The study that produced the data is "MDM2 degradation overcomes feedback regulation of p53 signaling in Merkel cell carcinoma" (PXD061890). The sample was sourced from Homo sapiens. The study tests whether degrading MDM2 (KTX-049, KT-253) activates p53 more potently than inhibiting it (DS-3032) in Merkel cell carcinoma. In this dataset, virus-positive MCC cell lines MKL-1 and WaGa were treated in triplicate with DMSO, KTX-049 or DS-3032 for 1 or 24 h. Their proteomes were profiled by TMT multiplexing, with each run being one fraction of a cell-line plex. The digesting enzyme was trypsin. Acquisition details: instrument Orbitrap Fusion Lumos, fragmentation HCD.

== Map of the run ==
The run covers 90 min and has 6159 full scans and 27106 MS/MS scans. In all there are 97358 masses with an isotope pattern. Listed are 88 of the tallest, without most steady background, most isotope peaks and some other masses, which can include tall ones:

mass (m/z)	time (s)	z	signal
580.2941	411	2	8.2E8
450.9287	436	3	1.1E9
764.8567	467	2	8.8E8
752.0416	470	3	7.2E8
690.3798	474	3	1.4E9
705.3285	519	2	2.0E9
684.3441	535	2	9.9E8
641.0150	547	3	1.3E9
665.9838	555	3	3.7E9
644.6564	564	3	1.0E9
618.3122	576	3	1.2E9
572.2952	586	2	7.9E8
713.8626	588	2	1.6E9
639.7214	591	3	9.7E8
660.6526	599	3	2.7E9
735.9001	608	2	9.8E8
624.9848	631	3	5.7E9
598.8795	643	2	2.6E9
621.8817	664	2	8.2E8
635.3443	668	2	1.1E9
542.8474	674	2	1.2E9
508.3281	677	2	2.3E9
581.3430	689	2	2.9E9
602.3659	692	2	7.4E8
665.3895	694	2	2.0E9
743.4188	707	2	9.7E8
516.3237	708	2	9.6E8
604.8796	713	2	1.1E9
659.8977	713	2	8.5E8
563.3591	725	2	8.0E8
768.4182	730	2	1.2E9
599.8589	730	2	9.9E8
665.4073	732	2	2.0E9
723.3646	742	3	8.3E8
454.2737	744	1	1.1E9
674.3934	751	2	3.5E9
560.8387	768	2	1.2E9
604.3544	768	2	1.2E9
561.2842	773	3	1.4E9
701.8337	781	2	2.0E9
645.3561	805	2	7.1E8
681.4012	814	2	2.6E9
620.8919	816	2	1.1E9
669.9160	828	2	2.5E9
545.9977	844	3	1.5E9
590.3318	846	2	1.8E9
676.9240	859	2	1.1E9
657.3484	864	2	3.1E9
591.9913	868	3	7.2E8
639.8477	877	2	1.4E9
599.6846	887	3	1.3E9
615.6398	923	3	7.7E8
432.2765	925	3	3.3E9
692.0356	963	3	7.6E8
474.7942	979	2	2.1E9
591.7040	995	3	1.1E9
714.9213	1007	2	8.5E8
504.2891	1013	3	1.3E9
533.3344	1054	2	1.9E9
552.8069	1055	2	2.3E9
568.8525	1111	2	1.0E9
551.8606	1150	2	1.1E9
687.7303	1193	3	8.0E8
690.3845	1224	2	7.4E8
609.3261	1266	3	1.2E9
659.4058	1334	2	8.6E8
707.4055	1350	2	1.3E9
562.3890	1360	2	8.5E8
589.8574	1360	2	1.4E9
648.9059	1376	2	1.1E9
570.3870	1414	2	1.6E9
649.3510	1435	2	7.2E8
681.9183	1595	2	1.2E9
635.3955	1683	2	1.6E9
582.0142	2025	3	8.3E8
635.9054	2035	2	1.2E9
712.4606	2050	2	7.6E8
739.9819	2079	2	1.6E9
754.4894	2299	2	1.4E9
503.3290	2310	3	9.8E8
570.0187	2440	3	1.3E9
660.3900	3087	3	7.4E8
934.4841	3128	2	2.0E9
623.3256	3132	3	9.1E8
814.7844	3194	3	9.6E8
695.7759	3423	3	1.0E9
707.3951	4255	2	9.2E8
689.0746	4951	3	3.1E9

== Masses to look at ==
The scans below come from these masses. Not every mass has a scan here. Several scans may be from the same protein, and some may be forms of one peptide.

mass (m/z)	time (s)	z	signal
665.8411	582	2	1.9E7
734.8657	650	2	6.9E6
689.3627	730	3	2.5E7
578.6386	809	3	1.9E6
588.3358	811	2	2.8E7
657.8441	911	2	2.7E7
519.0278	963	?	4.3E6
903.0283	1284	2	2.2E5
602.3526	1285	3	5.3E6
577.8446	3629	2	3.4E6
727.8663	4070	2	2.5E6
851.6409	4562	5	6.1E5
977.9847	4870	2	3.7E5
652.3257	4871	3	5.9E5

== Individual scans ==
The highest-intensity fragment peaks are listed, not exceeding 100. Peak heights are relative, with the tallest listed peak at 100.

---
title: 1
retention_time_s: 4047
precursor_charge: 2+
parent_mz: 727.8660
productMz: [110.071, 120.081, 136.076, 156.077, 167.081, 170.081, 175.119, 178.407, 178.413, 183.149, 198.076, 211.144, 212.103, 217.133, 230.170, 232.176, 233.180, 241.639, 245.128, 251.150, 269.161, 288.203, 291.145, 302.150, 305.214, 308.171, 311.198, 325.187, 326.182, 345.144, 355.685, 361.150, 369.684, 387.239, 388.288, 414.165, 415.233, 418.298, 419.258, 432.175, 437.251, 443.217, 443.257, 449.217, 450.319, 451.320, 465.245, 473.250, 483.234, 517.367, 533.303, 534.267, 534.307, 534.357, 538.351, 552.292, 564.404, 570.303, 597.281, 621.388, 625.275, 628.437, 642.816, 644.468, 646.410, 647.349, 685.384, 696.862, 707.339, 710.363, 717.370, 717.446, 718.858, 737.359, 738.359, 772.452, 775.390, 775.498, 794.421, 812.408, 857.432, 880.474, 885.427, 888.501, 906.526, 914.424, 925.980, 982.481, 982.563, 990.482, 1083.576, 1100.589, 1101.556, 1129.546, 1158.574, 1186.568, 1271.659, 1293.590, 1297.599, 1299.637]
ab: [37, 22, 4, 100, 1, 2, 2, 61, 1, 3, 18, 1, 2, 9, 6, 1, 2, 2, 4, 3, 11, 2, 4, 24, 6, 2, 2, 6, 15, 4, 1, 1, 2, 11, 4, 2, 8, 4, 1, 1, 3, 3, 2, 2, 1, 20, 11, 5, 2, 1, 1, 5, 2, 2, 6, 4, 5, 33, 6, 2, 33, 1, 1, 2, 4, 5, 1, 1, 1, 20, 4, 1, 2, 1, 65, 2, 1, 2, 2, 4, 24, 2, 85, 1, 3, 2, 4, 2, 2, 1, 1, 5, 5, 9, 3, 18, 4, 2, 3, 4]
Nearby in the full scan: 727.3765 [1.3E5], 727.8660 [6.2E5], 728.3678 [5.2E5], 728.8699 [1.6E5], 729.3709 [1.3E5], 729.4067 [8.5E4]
Ions assigned:
y1 +H 156.077
y2 +L 269.161
y3 +G 326.182
y4 +F 473.250
y5 +P 570.303
y6 +F 717.370
y8 +C[Carbamidomethyl]L 990.482
b1 +[TMTpro]-C[Carbamidomethyl] 465.245
b2 +C[Carbamidomethyl] 625.275
b3 +L 738.359
b4 +F 885.427
b5 +P 982.481
b6 +F 1129.546
b7 +G 1186.568
y2-H2O 251.150
y3-H2O 308.171
a1 437.251
a2 597.281
a3 710.363
a4 857.432
a6 1101.556
a7 1158.574
precursor-H2O++ 718.858
internal-FP-CO 217.133
internal-FP 245.128
internal-PFG 302.150
internal-PFGL 415.233
internal-FPFG 449.217
immonium H 110.071
immonium F 120.081
tag ion 305.214
Candidate: [TMTpro]-C[Carbamidomethyl]C[Carbamidomethyl]LFPFGLH - 99%
Source protein: Leucine--tRNA ligase, cytoplasmic (LARS1, Q9P2J5)

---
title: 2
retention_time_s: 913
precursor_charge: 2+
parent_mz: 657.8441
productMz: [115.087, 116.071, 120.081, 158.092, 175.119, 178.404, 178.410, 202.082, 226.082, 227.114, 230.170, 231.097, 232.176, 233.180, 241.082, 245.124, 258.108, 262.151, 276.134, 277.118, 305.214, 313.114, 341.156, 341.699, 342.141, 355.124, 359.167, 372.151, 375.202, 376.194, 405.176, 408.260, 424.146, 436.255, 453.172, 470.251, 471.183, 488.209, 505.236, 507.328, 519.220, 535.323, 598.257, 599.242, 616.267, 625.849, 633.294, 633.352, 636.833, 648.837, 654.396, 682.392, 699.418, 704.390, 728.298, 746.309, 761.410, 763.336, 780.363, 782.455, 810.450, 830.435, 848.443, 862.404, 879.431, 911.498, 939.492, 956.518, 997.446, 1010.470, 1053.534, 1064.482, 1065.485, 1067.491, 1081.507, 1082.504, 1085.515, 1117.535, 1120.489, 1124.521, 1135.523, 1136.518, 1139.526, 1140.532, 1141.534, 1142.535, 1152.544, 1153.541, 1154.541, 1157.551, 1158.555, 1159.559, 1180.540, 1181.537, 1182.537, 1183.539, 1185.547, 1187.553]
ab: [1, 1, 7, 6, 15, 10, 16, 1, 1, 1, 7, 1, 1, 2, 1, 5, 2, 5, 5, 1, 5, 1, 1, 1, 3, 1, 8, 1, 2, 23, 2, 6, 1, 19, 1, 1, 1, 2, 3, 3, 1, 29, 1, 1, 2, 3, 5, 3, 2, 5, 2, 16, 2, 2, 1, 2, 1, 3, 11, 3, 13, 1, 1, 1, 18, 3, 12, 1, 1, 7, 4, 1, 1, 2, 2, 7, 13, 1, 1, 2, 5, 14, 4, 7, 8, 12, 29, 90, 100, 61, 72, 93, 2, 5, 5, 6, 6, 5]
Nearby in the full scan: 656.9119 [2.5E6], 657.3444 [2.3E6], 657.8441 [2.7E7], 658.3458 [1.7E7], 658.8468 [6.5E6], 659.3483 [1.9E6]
Ions assigned:
y1 +R 175.119
y2 +S 262.151
y3 +N 376.194
y4 +E 505.236
y5 +Q 633.294
y6 +F 780.363
y7 +V 879.431
b1 +[TMTpro]-M 436.255
b2 +V 535.323
b3 +F 682.392
b4 +Q 810.450
b5 +E 939.492
b6 +N 1053.534
y1-NH3 158.092
y2-NH3 245.124
y3-NH3 359.167
y4-NH3 488.209
y5-NH3 616.267
y6-NH3 763.336
y7-NH3 862.404
a1 408.260
a2 507.328
a3 654.396
a4 782.455
a5 911.498
precursor-H2O++ 648.837
internal-QEN 372.151
internal-VFQ 375.202
internal-FQE 405.176
internal-FQEN 519.220
immonium F 120.081
tag ion 305.214
Candidate: [TMTpro]-MVFQENSR - 99%
Source protein: Tyrosine-protein phosphatase non-receptor type 11 (PTPN11, Q06124)

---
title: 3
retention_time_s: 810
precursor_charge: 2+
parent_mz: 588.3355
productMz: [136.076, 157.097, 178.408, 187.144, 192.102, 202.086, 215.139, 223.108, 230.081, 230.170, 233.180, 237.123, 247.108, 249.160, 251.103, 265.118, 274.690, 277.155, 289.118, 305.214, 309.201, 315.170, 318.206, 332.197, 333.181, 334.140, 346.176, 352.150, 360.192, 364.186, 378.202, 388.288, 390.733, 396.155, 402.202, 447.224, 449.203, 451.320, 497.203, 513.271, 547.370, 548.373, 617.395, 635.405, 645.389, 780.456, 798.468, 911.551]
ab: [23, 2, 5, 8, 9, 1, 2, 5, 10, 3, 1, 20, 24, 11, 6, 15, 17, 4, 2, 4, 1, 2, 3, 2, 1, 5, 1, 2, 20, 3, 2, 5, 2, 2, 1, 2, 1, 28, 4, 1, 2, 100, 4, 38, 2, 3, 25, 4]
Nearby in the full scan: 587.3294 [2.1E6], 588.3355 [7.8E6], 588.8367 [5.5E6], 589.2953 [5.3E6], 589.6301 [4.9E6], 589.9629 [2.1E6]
Ions assigned:
y1 +K[TMTpro] 451.320
y2 +P 548.373
y3 +S 635.405
y4 +Y 798.468
y5 +I 911.551
b2 +YT 265.118
b3 +I 378.202
y3-H2O 617.395
y4-H2O 780.456
y4-H2O++ 390.733
b2-H2O 247.108
b3-H2O 360.192
a2 237.123
internal-TI-CO 187.144
internal-TI 215.139
internal-YS-CO 223.108
internal-IY-CO 249.160
internal-YS 251.103
internal-IY 277.155
internal-IYS-H2O 346.176
internal-IYS 364.186
immonium Y 136.076
tag ion 305.214
Candidate: YTIYSPK[TMTpro] - 99%
Source protein: Leucine--tRNA ligase, cytoplasmic (LARS1, Q9P2J5)

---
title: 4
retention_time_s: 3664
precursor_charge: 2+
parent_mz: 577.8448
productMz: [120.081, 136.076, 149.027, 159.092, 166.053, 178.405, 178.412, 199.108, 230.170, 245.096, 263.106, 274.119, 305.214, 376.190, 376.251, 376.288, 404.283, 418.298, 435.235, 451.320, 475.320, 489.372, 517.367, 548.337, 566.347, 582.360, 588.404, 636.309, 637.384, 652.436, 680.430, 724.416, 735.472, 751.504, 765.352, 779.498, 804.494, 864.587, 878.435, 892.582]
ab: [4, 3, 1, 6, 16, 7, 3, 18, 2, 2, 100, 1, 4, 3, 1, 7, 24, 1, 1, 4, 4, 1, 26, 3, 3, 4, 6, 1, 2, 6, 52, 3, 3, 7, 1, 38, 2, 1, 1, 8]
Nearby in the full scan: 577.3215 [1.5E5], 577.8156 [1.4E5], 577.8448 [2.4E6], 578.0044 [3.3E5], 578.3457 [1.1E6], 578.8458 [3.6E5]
Ions assigned:
y1 +M[Oxidation] 166.053
y2 +P 263.106
y3 +L 376.190
b1 +[TMTpro]-V 404.283
b2 +I 517.367
b3 +Y 680.430
b4 +V 779.498
b5 +L 892.582
y2-CH4SO 199.108
y2-H2O 245.096
a1 376.288
a2 489.372
a3 652.436
a4 751.504
a5 864.587
immonium Y 136.076
tag ion 305.214
Candidate: [TMTpro]-VIYVLPM[Oxidation] - 99%
Source protein: Leucine--tRNA ligase, cytoplasmic (LARS1, Q9P2J5)

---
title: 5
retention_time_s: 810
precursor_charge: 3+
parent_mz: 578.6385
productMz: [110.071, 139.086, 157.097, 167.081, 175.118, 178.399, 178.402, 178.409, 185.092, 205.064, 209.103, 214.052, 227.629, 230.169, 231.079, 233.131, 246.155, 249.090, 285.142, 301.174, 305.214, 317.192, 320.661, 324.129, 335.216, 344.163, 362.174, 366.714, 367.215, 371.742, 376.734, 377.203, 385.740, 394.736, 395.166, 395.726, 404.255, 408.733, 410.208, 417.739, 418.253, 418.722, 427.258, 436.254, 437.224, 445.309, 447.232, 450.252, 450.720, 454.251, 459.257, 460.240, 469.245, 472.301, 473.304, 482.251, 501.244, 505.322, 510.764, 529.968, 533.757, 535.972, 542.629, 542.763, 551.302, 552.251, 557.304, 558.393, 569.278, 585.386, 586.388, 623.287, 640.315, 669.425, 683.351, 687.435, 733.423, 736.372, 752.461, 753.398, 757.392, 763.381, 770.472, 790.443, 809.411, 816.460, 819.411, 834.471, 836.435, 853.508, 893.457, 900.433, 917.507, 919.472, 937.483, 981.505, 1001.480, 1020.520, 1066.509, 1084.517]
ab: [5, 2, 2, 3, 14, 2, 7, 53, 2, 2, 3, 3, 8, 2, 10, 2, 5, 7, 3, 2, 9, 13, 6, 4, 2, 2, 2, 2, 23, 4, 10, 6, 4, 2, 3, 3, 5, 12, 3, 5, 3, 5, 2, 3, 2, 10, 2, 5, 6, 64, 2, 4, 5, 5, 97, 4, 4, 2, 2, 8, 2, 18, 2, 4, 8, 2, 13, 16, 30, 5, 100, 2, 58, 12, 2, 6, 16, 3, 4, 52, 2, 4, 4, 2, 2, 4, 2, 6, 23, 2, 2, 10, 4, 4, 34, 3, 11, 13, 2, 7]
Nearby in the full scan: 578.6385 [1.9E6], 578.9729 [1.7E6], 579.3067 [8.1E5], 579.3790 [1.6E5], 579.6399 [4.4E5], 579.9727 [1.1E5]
Ions assigned:
y1 +R 175.118
y2 +A 246.155
y3 +A 317.192
y4 +H 454.251
y4++ 227.629
y5 +D 569.278
y5++ 285.142
y6 +A 640.315
y6++ 320.661
y7 +L 753.398
y7++ 377.203
y8 +M[Oxidation] 900.433
y8++ 450.720
y9 +T 1001.480
y9++ 501.244
b2 +[TMTpro]-PA 473.304
b3 +I 586.388
b4 +M[Oxidation] 733.423
b5 +T 834.471
b6 +M[Oxidation] 981.505
y4-NH3 437.224
y5-NH3 552.251
y6-NH3 623.287
y7-NH3 736.372
y8-CH4SO 836.435
y8-CH4SO++ 418.722
y9-CH4SO 937.483
y9-CH4SO++ 469.245
y10-CH4SO 1084.517
b4-CH4SO 669.425
b5-CH4SO 770.472
b5-H2O 816.460
b6-CH4SO 917.507
a2 445.309
a3 558.393
precursor-CH4SO+++ 557.304
internal-HA 209.103
internal-M[Oxidation]T-H2O 231.079
internal-M[Oxidation]T 249.090
internal-ADH 324.129
internal-IM[Oxidation]T-H2O 344.163
internal-IM[Oxidation]T 362.174
internal-ADHA 395.166
immonium H 110.071
tag ion 305.214
Candidate: [TMTpro]-PAIM[Oxidation]TM[Oxidation]LADHAAR - 99%
Source protein: Exportin-1 (XPO1, O14980)

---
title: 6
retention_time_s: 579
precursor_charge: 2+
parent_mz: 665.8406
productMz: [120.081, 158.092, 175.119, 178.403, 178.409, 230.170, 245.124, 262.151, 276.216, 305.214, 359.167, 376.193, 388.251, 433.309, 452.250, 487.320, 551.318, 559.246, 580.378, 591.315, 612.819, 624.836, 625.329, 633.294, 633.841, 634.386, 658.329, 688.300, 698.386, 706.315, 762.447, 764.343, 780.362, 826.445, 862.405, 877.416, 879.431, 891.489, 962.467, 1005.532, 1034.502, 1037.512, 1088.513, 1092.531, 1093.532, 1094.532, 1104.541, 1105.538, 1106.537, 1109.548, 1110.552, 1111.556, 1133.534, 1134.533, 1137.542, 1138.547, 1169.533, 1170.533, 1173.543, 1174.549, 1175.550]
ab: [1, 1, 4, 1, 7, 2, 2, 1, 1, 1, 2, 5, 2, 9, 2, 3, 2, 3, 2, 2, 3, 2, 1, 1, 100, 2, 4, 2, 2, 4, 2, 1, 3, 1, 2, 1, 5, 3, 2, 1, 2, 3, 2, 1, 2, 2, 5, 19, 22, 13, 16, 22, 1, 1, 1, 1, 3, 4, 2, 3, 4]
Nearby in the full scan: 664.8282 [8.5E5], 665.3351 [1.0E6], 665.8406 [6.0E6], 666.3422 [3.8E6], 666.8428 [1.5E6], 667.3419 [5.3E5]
Against scan 2, the neutral mass is about 15.99 Da heavier. Recurring here: that scan's y1, y2, y3, y5, y6 and y7. Moved by the same mass: that scan's b1 to 452.250, b2 to 551.318, b3 to 698.386, b4 to 826.445.
Ions assigned:
y1 +R 175.119
y2 +S 262.151
y3 +N 376.193
y5 +QE 633.294
y6 +F 780.362
y7 +V 879.431
b1 +[TMTpro]-M[Oxidation] 452.250
b2 +V 551.318
b3 +F 698.386
b4 +Q 826.445
y1-NH3 158.092
y2-NH3 245.124
y3-NH3 359.167
y7-NH3 862.405
b2-CH4SO 487.320
b3-CH4SO 634.386
b4-CH4SO 762.447
b5-CH4SO 891.489
b6-CH4SO 1005.532
b7-H2O 1138.547
precursor-CH4SO++ 633.841
immonium F 120.081
tag ion 305.214
Candidate: [TMTpro]-M[Oxidation]VFQENSR - 90%
Source protein: Tyrosine-protein phosphatase non-receptor type 11 (PTPN11, Q06124)

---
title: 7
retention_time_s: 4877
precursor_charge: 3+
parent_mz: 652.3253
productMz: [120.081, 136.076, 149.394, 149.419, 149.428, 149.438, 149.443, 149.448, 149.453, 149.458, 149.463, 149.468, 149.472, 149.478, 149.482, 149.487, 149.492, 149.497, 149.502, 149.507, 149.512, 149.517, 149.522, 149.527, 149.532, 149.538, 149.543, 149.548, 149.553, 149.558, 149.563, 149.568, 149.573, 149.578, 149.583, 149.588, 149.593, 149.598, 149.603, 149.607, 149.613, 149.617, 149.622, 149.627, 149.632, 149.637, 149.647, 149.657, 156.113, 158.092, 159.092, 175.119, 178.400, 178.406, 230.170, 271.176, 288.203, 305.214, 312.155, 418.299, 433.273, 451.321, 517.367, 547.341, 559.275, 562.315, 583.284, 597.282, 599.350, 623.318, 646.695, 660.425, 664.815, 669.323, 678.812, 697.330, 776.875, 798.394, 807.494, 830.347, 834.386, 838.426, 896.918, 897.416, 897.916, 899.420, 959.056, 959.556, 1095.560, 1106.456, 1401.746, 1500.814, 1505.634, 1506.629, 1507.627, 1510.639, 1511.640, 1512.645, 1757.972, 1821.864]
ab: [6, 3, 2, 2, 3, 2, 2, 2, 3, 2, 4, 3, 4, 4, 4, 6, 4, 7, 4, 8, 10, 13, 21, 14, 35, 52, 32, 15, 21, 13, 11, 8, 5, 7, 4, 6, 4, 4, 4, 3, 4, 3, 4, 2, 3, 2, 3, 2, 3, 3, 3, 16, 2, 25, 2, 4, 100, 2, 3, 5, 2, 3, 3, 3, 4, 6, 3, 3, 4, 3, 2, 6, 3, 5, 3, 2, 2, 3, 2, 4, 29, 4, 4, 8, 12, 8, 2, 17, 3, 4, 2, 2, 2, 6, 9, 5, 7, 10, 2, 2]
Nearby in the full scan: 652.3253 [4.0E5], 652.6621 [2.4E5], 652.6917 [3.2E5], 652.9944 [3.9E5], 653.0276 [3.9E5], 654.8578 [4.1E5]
Ions assigned:
y1 +R 175.119
y2 +L 288.203
y5 +PVD 599.350
y8 +FWY 1095.560
y10++ +FE[Cation:Na] 697.330
b1 +[TMTpro]-Q 433.273
b2 +E 562.315
y1-NH3 158.092
y2-NH3 271.176
internal-PVD 312.155
immonium F 120.081
immonium Y 136.076
immonium W 159.092
tag ion 305.214
Candidate: [TMTpro]-QEFEFWYPVDLR, carrying a sodium ion in place of a proton (+21.982 Da) at an undetermined site - 90%
Source protein: Leucine--tRNA ligase, cytoplasmic (LARS1, Q9P2J5)

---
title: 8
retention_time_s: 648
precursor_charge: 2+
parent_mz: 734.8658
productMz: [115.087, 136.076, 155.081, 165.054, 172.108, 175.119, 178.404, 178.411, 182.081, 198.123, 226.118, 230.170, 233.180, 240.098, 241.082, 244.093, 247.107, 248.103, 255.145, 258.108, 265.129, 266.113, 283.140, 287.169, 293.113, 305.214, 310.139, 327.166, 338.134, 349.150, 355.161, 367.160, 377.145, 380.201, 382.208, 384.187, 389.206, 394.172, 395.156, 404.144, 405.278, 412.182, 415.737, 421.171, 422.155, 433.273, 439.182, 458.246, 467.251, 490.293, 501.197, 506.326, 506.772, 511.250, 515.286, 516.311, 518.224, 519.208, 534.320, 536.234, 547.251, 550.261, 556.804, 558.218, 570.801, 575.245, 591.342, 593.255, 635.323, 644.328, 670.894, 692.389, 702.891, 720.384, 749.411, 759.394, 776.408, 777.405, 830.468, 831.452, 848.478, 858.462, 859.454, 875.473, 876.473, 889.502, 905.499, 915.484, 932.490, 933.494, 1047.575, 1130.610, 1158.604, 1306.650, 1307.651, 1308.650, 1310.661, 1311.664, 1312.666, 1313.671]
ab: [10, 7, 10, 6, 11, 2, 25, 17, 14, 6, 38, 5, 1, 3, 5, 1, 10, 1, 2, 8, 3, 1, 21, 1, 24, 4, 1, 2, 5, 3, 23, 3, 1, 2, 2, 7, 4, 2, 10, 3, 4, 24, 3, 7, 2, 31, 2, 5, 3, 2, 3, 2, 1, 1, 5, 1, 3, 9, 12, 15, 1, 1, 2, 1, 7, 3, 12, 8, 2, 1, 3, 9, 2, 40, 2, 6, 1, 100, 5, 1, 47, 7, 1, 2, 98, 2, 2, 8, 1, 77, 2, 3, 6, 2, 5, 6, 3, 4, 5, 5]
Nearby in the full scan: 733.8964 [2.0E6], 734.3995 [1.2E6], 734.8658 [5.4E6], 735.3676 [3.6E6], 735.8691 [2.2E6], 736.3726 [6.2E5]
Ions assigned:
y1 +Y 182.081
y3 +QE 439.182
y4 +P 536.234
y5 +G 593.255
b1 +[TMTpro]-Q 433.273
b2 +T 534.320
b3 +G 591.342
b4 +E 720.384
b5 +G 777.405
b6 +V 876.473
b7 +G 933.494
b9 +PQ 1158.604
y2-H2O 293.113
y3-H2O 421.171
y3-NH3 422.155
y4-H2O 518.224
y4-NH3 519.208
y5-H2O 575.245
b2-H2O 516.311
b5-H2O 759.394
b6-H2O 858.462
b6-NH3 859.454
b7-H2O 915.484
a1 405.278
a2 506.326
a4 692.389
a5 749.411
a6 848.478
a7 905.499
a9 1130.610
internal-GP 155.081
internal-PQ-CO 198.123
internal-PQ 226.118
internal-QE-H2O 240.098
internal-GEG 244.093
internal-QE 258.108
internal-GPQ 283.140
internal-PQE 355.161
internal-VGPQ 382.208
internal-GPQE 412.182
immonium Y 136.076
tag ion 305.214
Candidate: [TMTpro]-QTGEGVGPQEY - 99%
Source protein: Leucine--tRNA ligase, cytoplasmic (LARS1, Q9P2J5)

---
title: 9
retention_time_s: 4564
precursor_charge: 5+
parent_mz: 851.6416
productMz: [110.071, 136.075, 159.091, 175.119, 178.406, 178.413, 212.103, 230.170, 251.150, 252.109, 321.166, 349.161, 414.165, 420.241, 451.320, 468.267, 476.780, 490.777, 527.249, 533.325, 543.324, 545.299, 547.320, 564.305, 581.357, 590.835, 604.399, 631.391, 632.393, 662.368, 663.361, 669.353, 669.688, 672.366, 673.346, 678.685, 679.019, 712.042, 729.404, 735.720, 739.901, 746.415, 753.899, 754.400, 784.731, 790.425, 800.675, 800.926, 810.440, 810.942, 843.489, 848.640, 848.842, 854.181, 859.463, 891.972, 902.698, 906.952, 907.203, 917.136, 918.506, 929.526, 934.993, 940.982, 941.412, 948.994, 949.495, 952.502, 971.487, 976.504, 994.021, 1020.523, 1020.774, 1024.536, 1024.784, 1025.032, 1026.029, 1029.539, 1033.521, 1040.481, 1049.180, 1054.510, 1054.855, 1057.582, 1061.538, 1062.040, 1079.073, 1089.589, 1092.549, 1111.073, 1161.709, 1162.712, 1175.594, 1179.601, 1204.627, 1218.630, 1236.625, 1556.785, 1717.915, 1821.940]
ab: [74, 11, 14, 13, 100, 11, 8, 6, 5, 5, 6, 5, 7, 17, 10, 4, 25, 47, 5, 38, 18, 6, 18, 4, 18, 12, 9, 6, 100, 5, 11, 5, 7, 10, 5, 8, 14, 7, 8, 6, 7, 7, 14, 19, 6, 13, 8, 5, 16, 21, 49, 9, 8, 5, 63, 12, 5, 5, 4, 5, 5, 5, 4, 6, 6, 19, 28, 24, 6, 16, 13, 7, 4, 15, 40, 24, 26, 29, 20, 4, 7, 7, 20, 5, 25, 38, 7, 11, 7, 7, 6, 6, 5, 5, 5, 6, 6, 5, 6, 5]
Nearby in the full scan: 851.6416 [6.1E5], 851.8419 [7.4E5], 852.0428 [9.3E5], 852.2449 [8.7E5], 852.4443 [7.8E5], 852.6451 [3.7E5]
Ions assigned:
y1 +R 175.119
y5 543.324
y6 +W 729.404
y7 +K[TMTpro] 1161.709
y7++ 581.357
y10++ +QSD 746.415
y11++ +E 810.942
y12 +P 1717.915
y12++ 859.463
y13++ +W 952.502
y14++ +M[Oxidation] 1026.029
y15++ +A 1061.538
y16++ +V 1111.073
y17++ +H 1179.601
y18++ +N 1236.625
y23+++ 1054.510
b1 +[TMTpro]-D 420.241
b2 +L 533.325
b3 +V 632.393
b5 +PN 843.489
b6++ +H 490.777
b7++ +L 547.320
b8++ +S 590.835
b9++ +Y 672.366
b10++ +Y 753.899
b11++ +L 810.440
b12++ +Y 891.972
b13++ +N 948.994
b14+++ +H 678.685
y14-CH4SO++ 994.021
y15-CH4SO++ 1029.539
y16-CH4SO++ 1079.073
y18-CH4SO++ 1204.627
b9-H2O++ 663.361
a3 604.399
internal-PN 212.103
internal-HL 251.150
internal-NH 252.109
internal-PNH 349.161
internal-SYY 414.165
internal-LSYY 527.249
immonium H 110.071
immonium Y 136.075
immonium W 159.091
b14+++ 13C 679.019
b10++ 13C 754.400
b13++ 13C 949.495
y15++ 13C 1062.040
y7 13C 1162.712
Candidate: [TMTpro]-DLVPNHLSYYLYNHVAM[Oxidation]WPEQSDK[TMTpro]WPTAVR - 99%
Source protein: Leucine--tRNA ligase, cytoplasmic (LARS1, Q9P2J5)

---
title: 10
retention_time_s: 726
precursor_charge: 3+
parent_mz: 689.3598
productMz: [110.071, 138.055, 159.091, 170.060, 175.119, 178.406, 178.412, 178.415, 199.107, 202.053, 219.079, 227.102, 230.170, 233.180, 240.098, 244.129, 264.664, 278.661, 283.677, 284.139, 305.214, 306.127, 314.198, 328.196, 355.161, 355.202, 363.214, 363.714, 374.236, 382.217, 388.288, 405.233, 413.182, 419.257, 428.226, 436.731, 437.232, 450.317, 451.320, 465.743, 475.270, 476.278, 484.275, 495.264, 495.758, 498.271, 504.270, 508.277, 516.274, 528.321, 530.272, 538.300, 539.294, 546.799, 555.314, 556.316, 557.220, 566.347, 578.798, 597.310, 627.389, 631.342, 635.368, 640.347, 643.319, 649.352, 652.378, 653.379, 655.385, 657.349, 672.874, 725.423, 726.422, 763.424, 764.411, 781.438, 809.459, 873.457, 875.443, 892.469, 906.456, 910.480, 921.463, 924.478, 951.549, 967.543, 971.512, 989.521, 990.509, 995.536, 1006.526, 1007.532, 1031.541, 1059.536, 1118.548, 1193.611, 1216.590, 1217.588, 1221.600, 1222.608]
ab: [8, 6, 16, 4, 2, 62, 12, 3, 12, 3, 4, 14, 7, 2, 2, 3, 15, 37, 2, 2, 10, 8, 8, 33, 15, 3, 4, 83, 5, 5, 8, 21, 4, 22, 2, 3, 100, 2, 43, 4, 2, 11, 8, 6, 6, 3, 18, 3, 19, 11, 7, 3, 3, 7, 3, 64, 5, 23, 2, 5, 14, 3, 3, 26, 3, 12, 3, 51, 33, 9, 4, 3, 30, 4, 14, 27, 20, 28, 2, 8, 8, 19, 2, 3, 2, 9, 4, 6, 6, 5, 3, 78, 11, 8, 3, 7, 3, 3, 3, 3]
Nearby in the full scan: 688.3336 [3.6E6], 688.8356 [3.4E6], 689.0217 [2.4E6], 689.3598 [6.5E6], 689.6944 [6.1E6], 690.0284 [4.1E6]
Ions assigned:
y1 +K[TMTpro] 451.320
y2 +D 566.347
y2++ 283.677
y3 +S 653.379
y4 +Q 781.438
y5 +E 910.480
y6 +P 1007.532
y6++ 504.270
y7 +W 1193.611
y7++ 597.310
b1 +[TMTpro]-N 419.257
b2 +H 556.316
b2++ 278.661
b3 +V 655.385
b3++ 328.196
b4 +A 726.422
b4++ 363.714
b5 +M[Oxidation] 873.457
b5++ 437.232
b6 +W 1059.536
b6++ 530.272
b7++ +P 578.798
b8++ +E 643.319
y3-H2O 635.368
y4-H2O 763.424
y4-NH3 764.411
y4-H2O++ 382.217
y5-H2O 892.469
y6-H2O 989.521
y6-NH3 990.509
y6-H2O++ 495.264
y6-NH3++ 495.758
b2-H2O 538.300
b2-NH3 539.294
b4-NH3++ 355.202
b5-CH4SO 809.459
b5-H2O++ 428.226
b6-CH4SO 995.536
a2 528.321
a3 627.389
a6 1031.541
internal-PE-CO 199.107
internal-AM[Oxidation] 219.079
internal-PE 227.102
internal-WP 284.139
internal-PEQ 355.161
internal-WPE 413.182
internal-PEQSD 557.220
immonium H 110.071
immonium W 159.091
tag ion 305.214
Candidate: [TMTpro]-NHVAM[Oxidation]WPEQSDK[TMTpro] - 99%
Source protein: Leucine--tRNA ligase, cytoplasmic (LARS1, Q9P2J5)

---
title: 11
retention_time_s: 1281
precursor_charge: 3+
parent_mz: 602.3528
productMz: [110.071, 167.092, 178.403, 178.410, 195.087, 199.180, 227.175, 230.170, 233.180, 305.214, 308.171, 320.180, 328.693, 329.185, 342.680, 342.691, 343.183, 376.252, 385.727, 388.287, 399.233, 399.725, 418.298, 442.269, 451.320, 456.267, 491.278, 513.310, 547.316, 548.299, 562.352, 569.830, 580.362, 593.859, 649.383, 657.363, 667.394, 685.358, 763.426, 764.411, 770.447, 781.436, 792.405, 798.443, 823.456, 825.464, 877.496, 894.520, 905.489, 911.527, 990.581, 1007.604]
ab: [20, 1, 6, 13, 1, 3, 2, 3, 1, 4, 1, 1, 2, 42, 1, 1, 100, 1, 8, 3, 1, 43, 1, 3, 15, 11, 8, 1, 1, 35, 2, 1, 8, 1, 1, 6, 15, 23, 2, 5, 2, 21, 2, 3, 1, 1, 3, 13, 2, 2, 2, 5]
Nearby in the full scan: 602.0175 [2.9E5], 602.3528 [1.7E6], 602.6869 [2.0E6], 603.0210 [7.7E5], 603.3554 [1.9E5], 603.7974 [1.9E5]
Ions assigned:
y1 +K[TMTpro] 451.320
y2 +E 580.362
y3 +S 667.394
y4 +N 781.436
y5 +L 894.520
y6 +L 1007.604
b1 +[TMTpro]-A 376.252
b2 +N[Deamidated] 491.278
b3 +G 548.299
b4 +H 685.358
b4++ 343.183
b5 +L 798.443
b5++ 399.725
b6 +L 911.527
b6++ 456.267
b8++ +LN 569.830
y2-H2O 562.352
y3-H2O 649.383
y4-H2O 763.426
y4-NH3 764.411
y5-NH3 877.496
y6-NH3 990.581
a4 657.363
a5 770.447
internal-GH-CO 167.092
internal-GH 195.087
internal-LL-CO 199.180
internal-LL 227.175
internal-GHL 308.171
immonium H 110.071
tag ion 305.214
Candidate: [TMTpro]-AN[Deamidated]GHLLLNSEK[TMTpro] - 99%
Source protein: Leucine--tRNA ligase, cytoplasmic (LARS1, Q9P2J5)

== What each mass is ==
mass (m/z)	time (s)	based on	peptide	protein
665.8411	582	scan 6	[TMTpro]-M[Oxidation]VFQENSR	PTPN11
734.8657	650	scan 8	[TMTpro]-QTGEGVGPQEY	LARS1
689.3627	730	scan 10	[TMTpro]-NHVAM[Oxidation]WPEQSDK[TMTpro]	LARS1
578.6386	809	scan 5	[TMTpro]-PAIM[Oxidation]TM[Oxidation]LADHAAR	XPO1
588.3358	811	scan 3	YTIYSPK[TMTpro]	LARS1
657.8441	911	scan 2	[TMTpro]-MVFQENSR	PTPN11
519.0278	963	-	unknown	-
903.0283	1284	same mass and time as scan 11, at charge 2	[TMTpro]-AN[Deamidated]GHLLLNSEK[TMTpro]	LARS1
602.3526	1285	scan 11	[TMTpro]-AN[Deamidated]GHLLLNSEK[TMTpro]	LARS1
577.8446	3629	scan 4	[TMTpro]-VIYVLPM[Oxidation]	LARS1
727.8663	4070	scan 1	[TMTpro]-C[Carbamidomethyl]C[Carbamidomethyl]LFPFGLH	LARS1
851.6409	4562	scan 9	[TMTpro]-DLVPNHLSYYLYNHVAM[Oxidation]WPEQSDK[TMTpro]WPTAVR	LARS1
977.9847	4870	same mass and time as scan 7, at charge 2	[TMTpro]-QEFEFWYPVDLR + a sodium ion in place of a proton (+21.982 Da) (site open)	LARS1
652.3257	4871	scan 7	[TMTpro]-QEFEFWYPVDLR + a sodium ion in place of a proton (+21.982 Da) (site open)	LARS1

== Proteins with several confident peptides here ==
- Scans 1, 3, 4, 7, 8, 9, 10 and 11: 8 peptides of Leucine--tRNA ligase, cytoplasmic (LARS1, Q9P2J5). These scans cover residues 83-91, 237-243, 254-264, 371-377, 660-671 and 676-716 of its 1176 residues.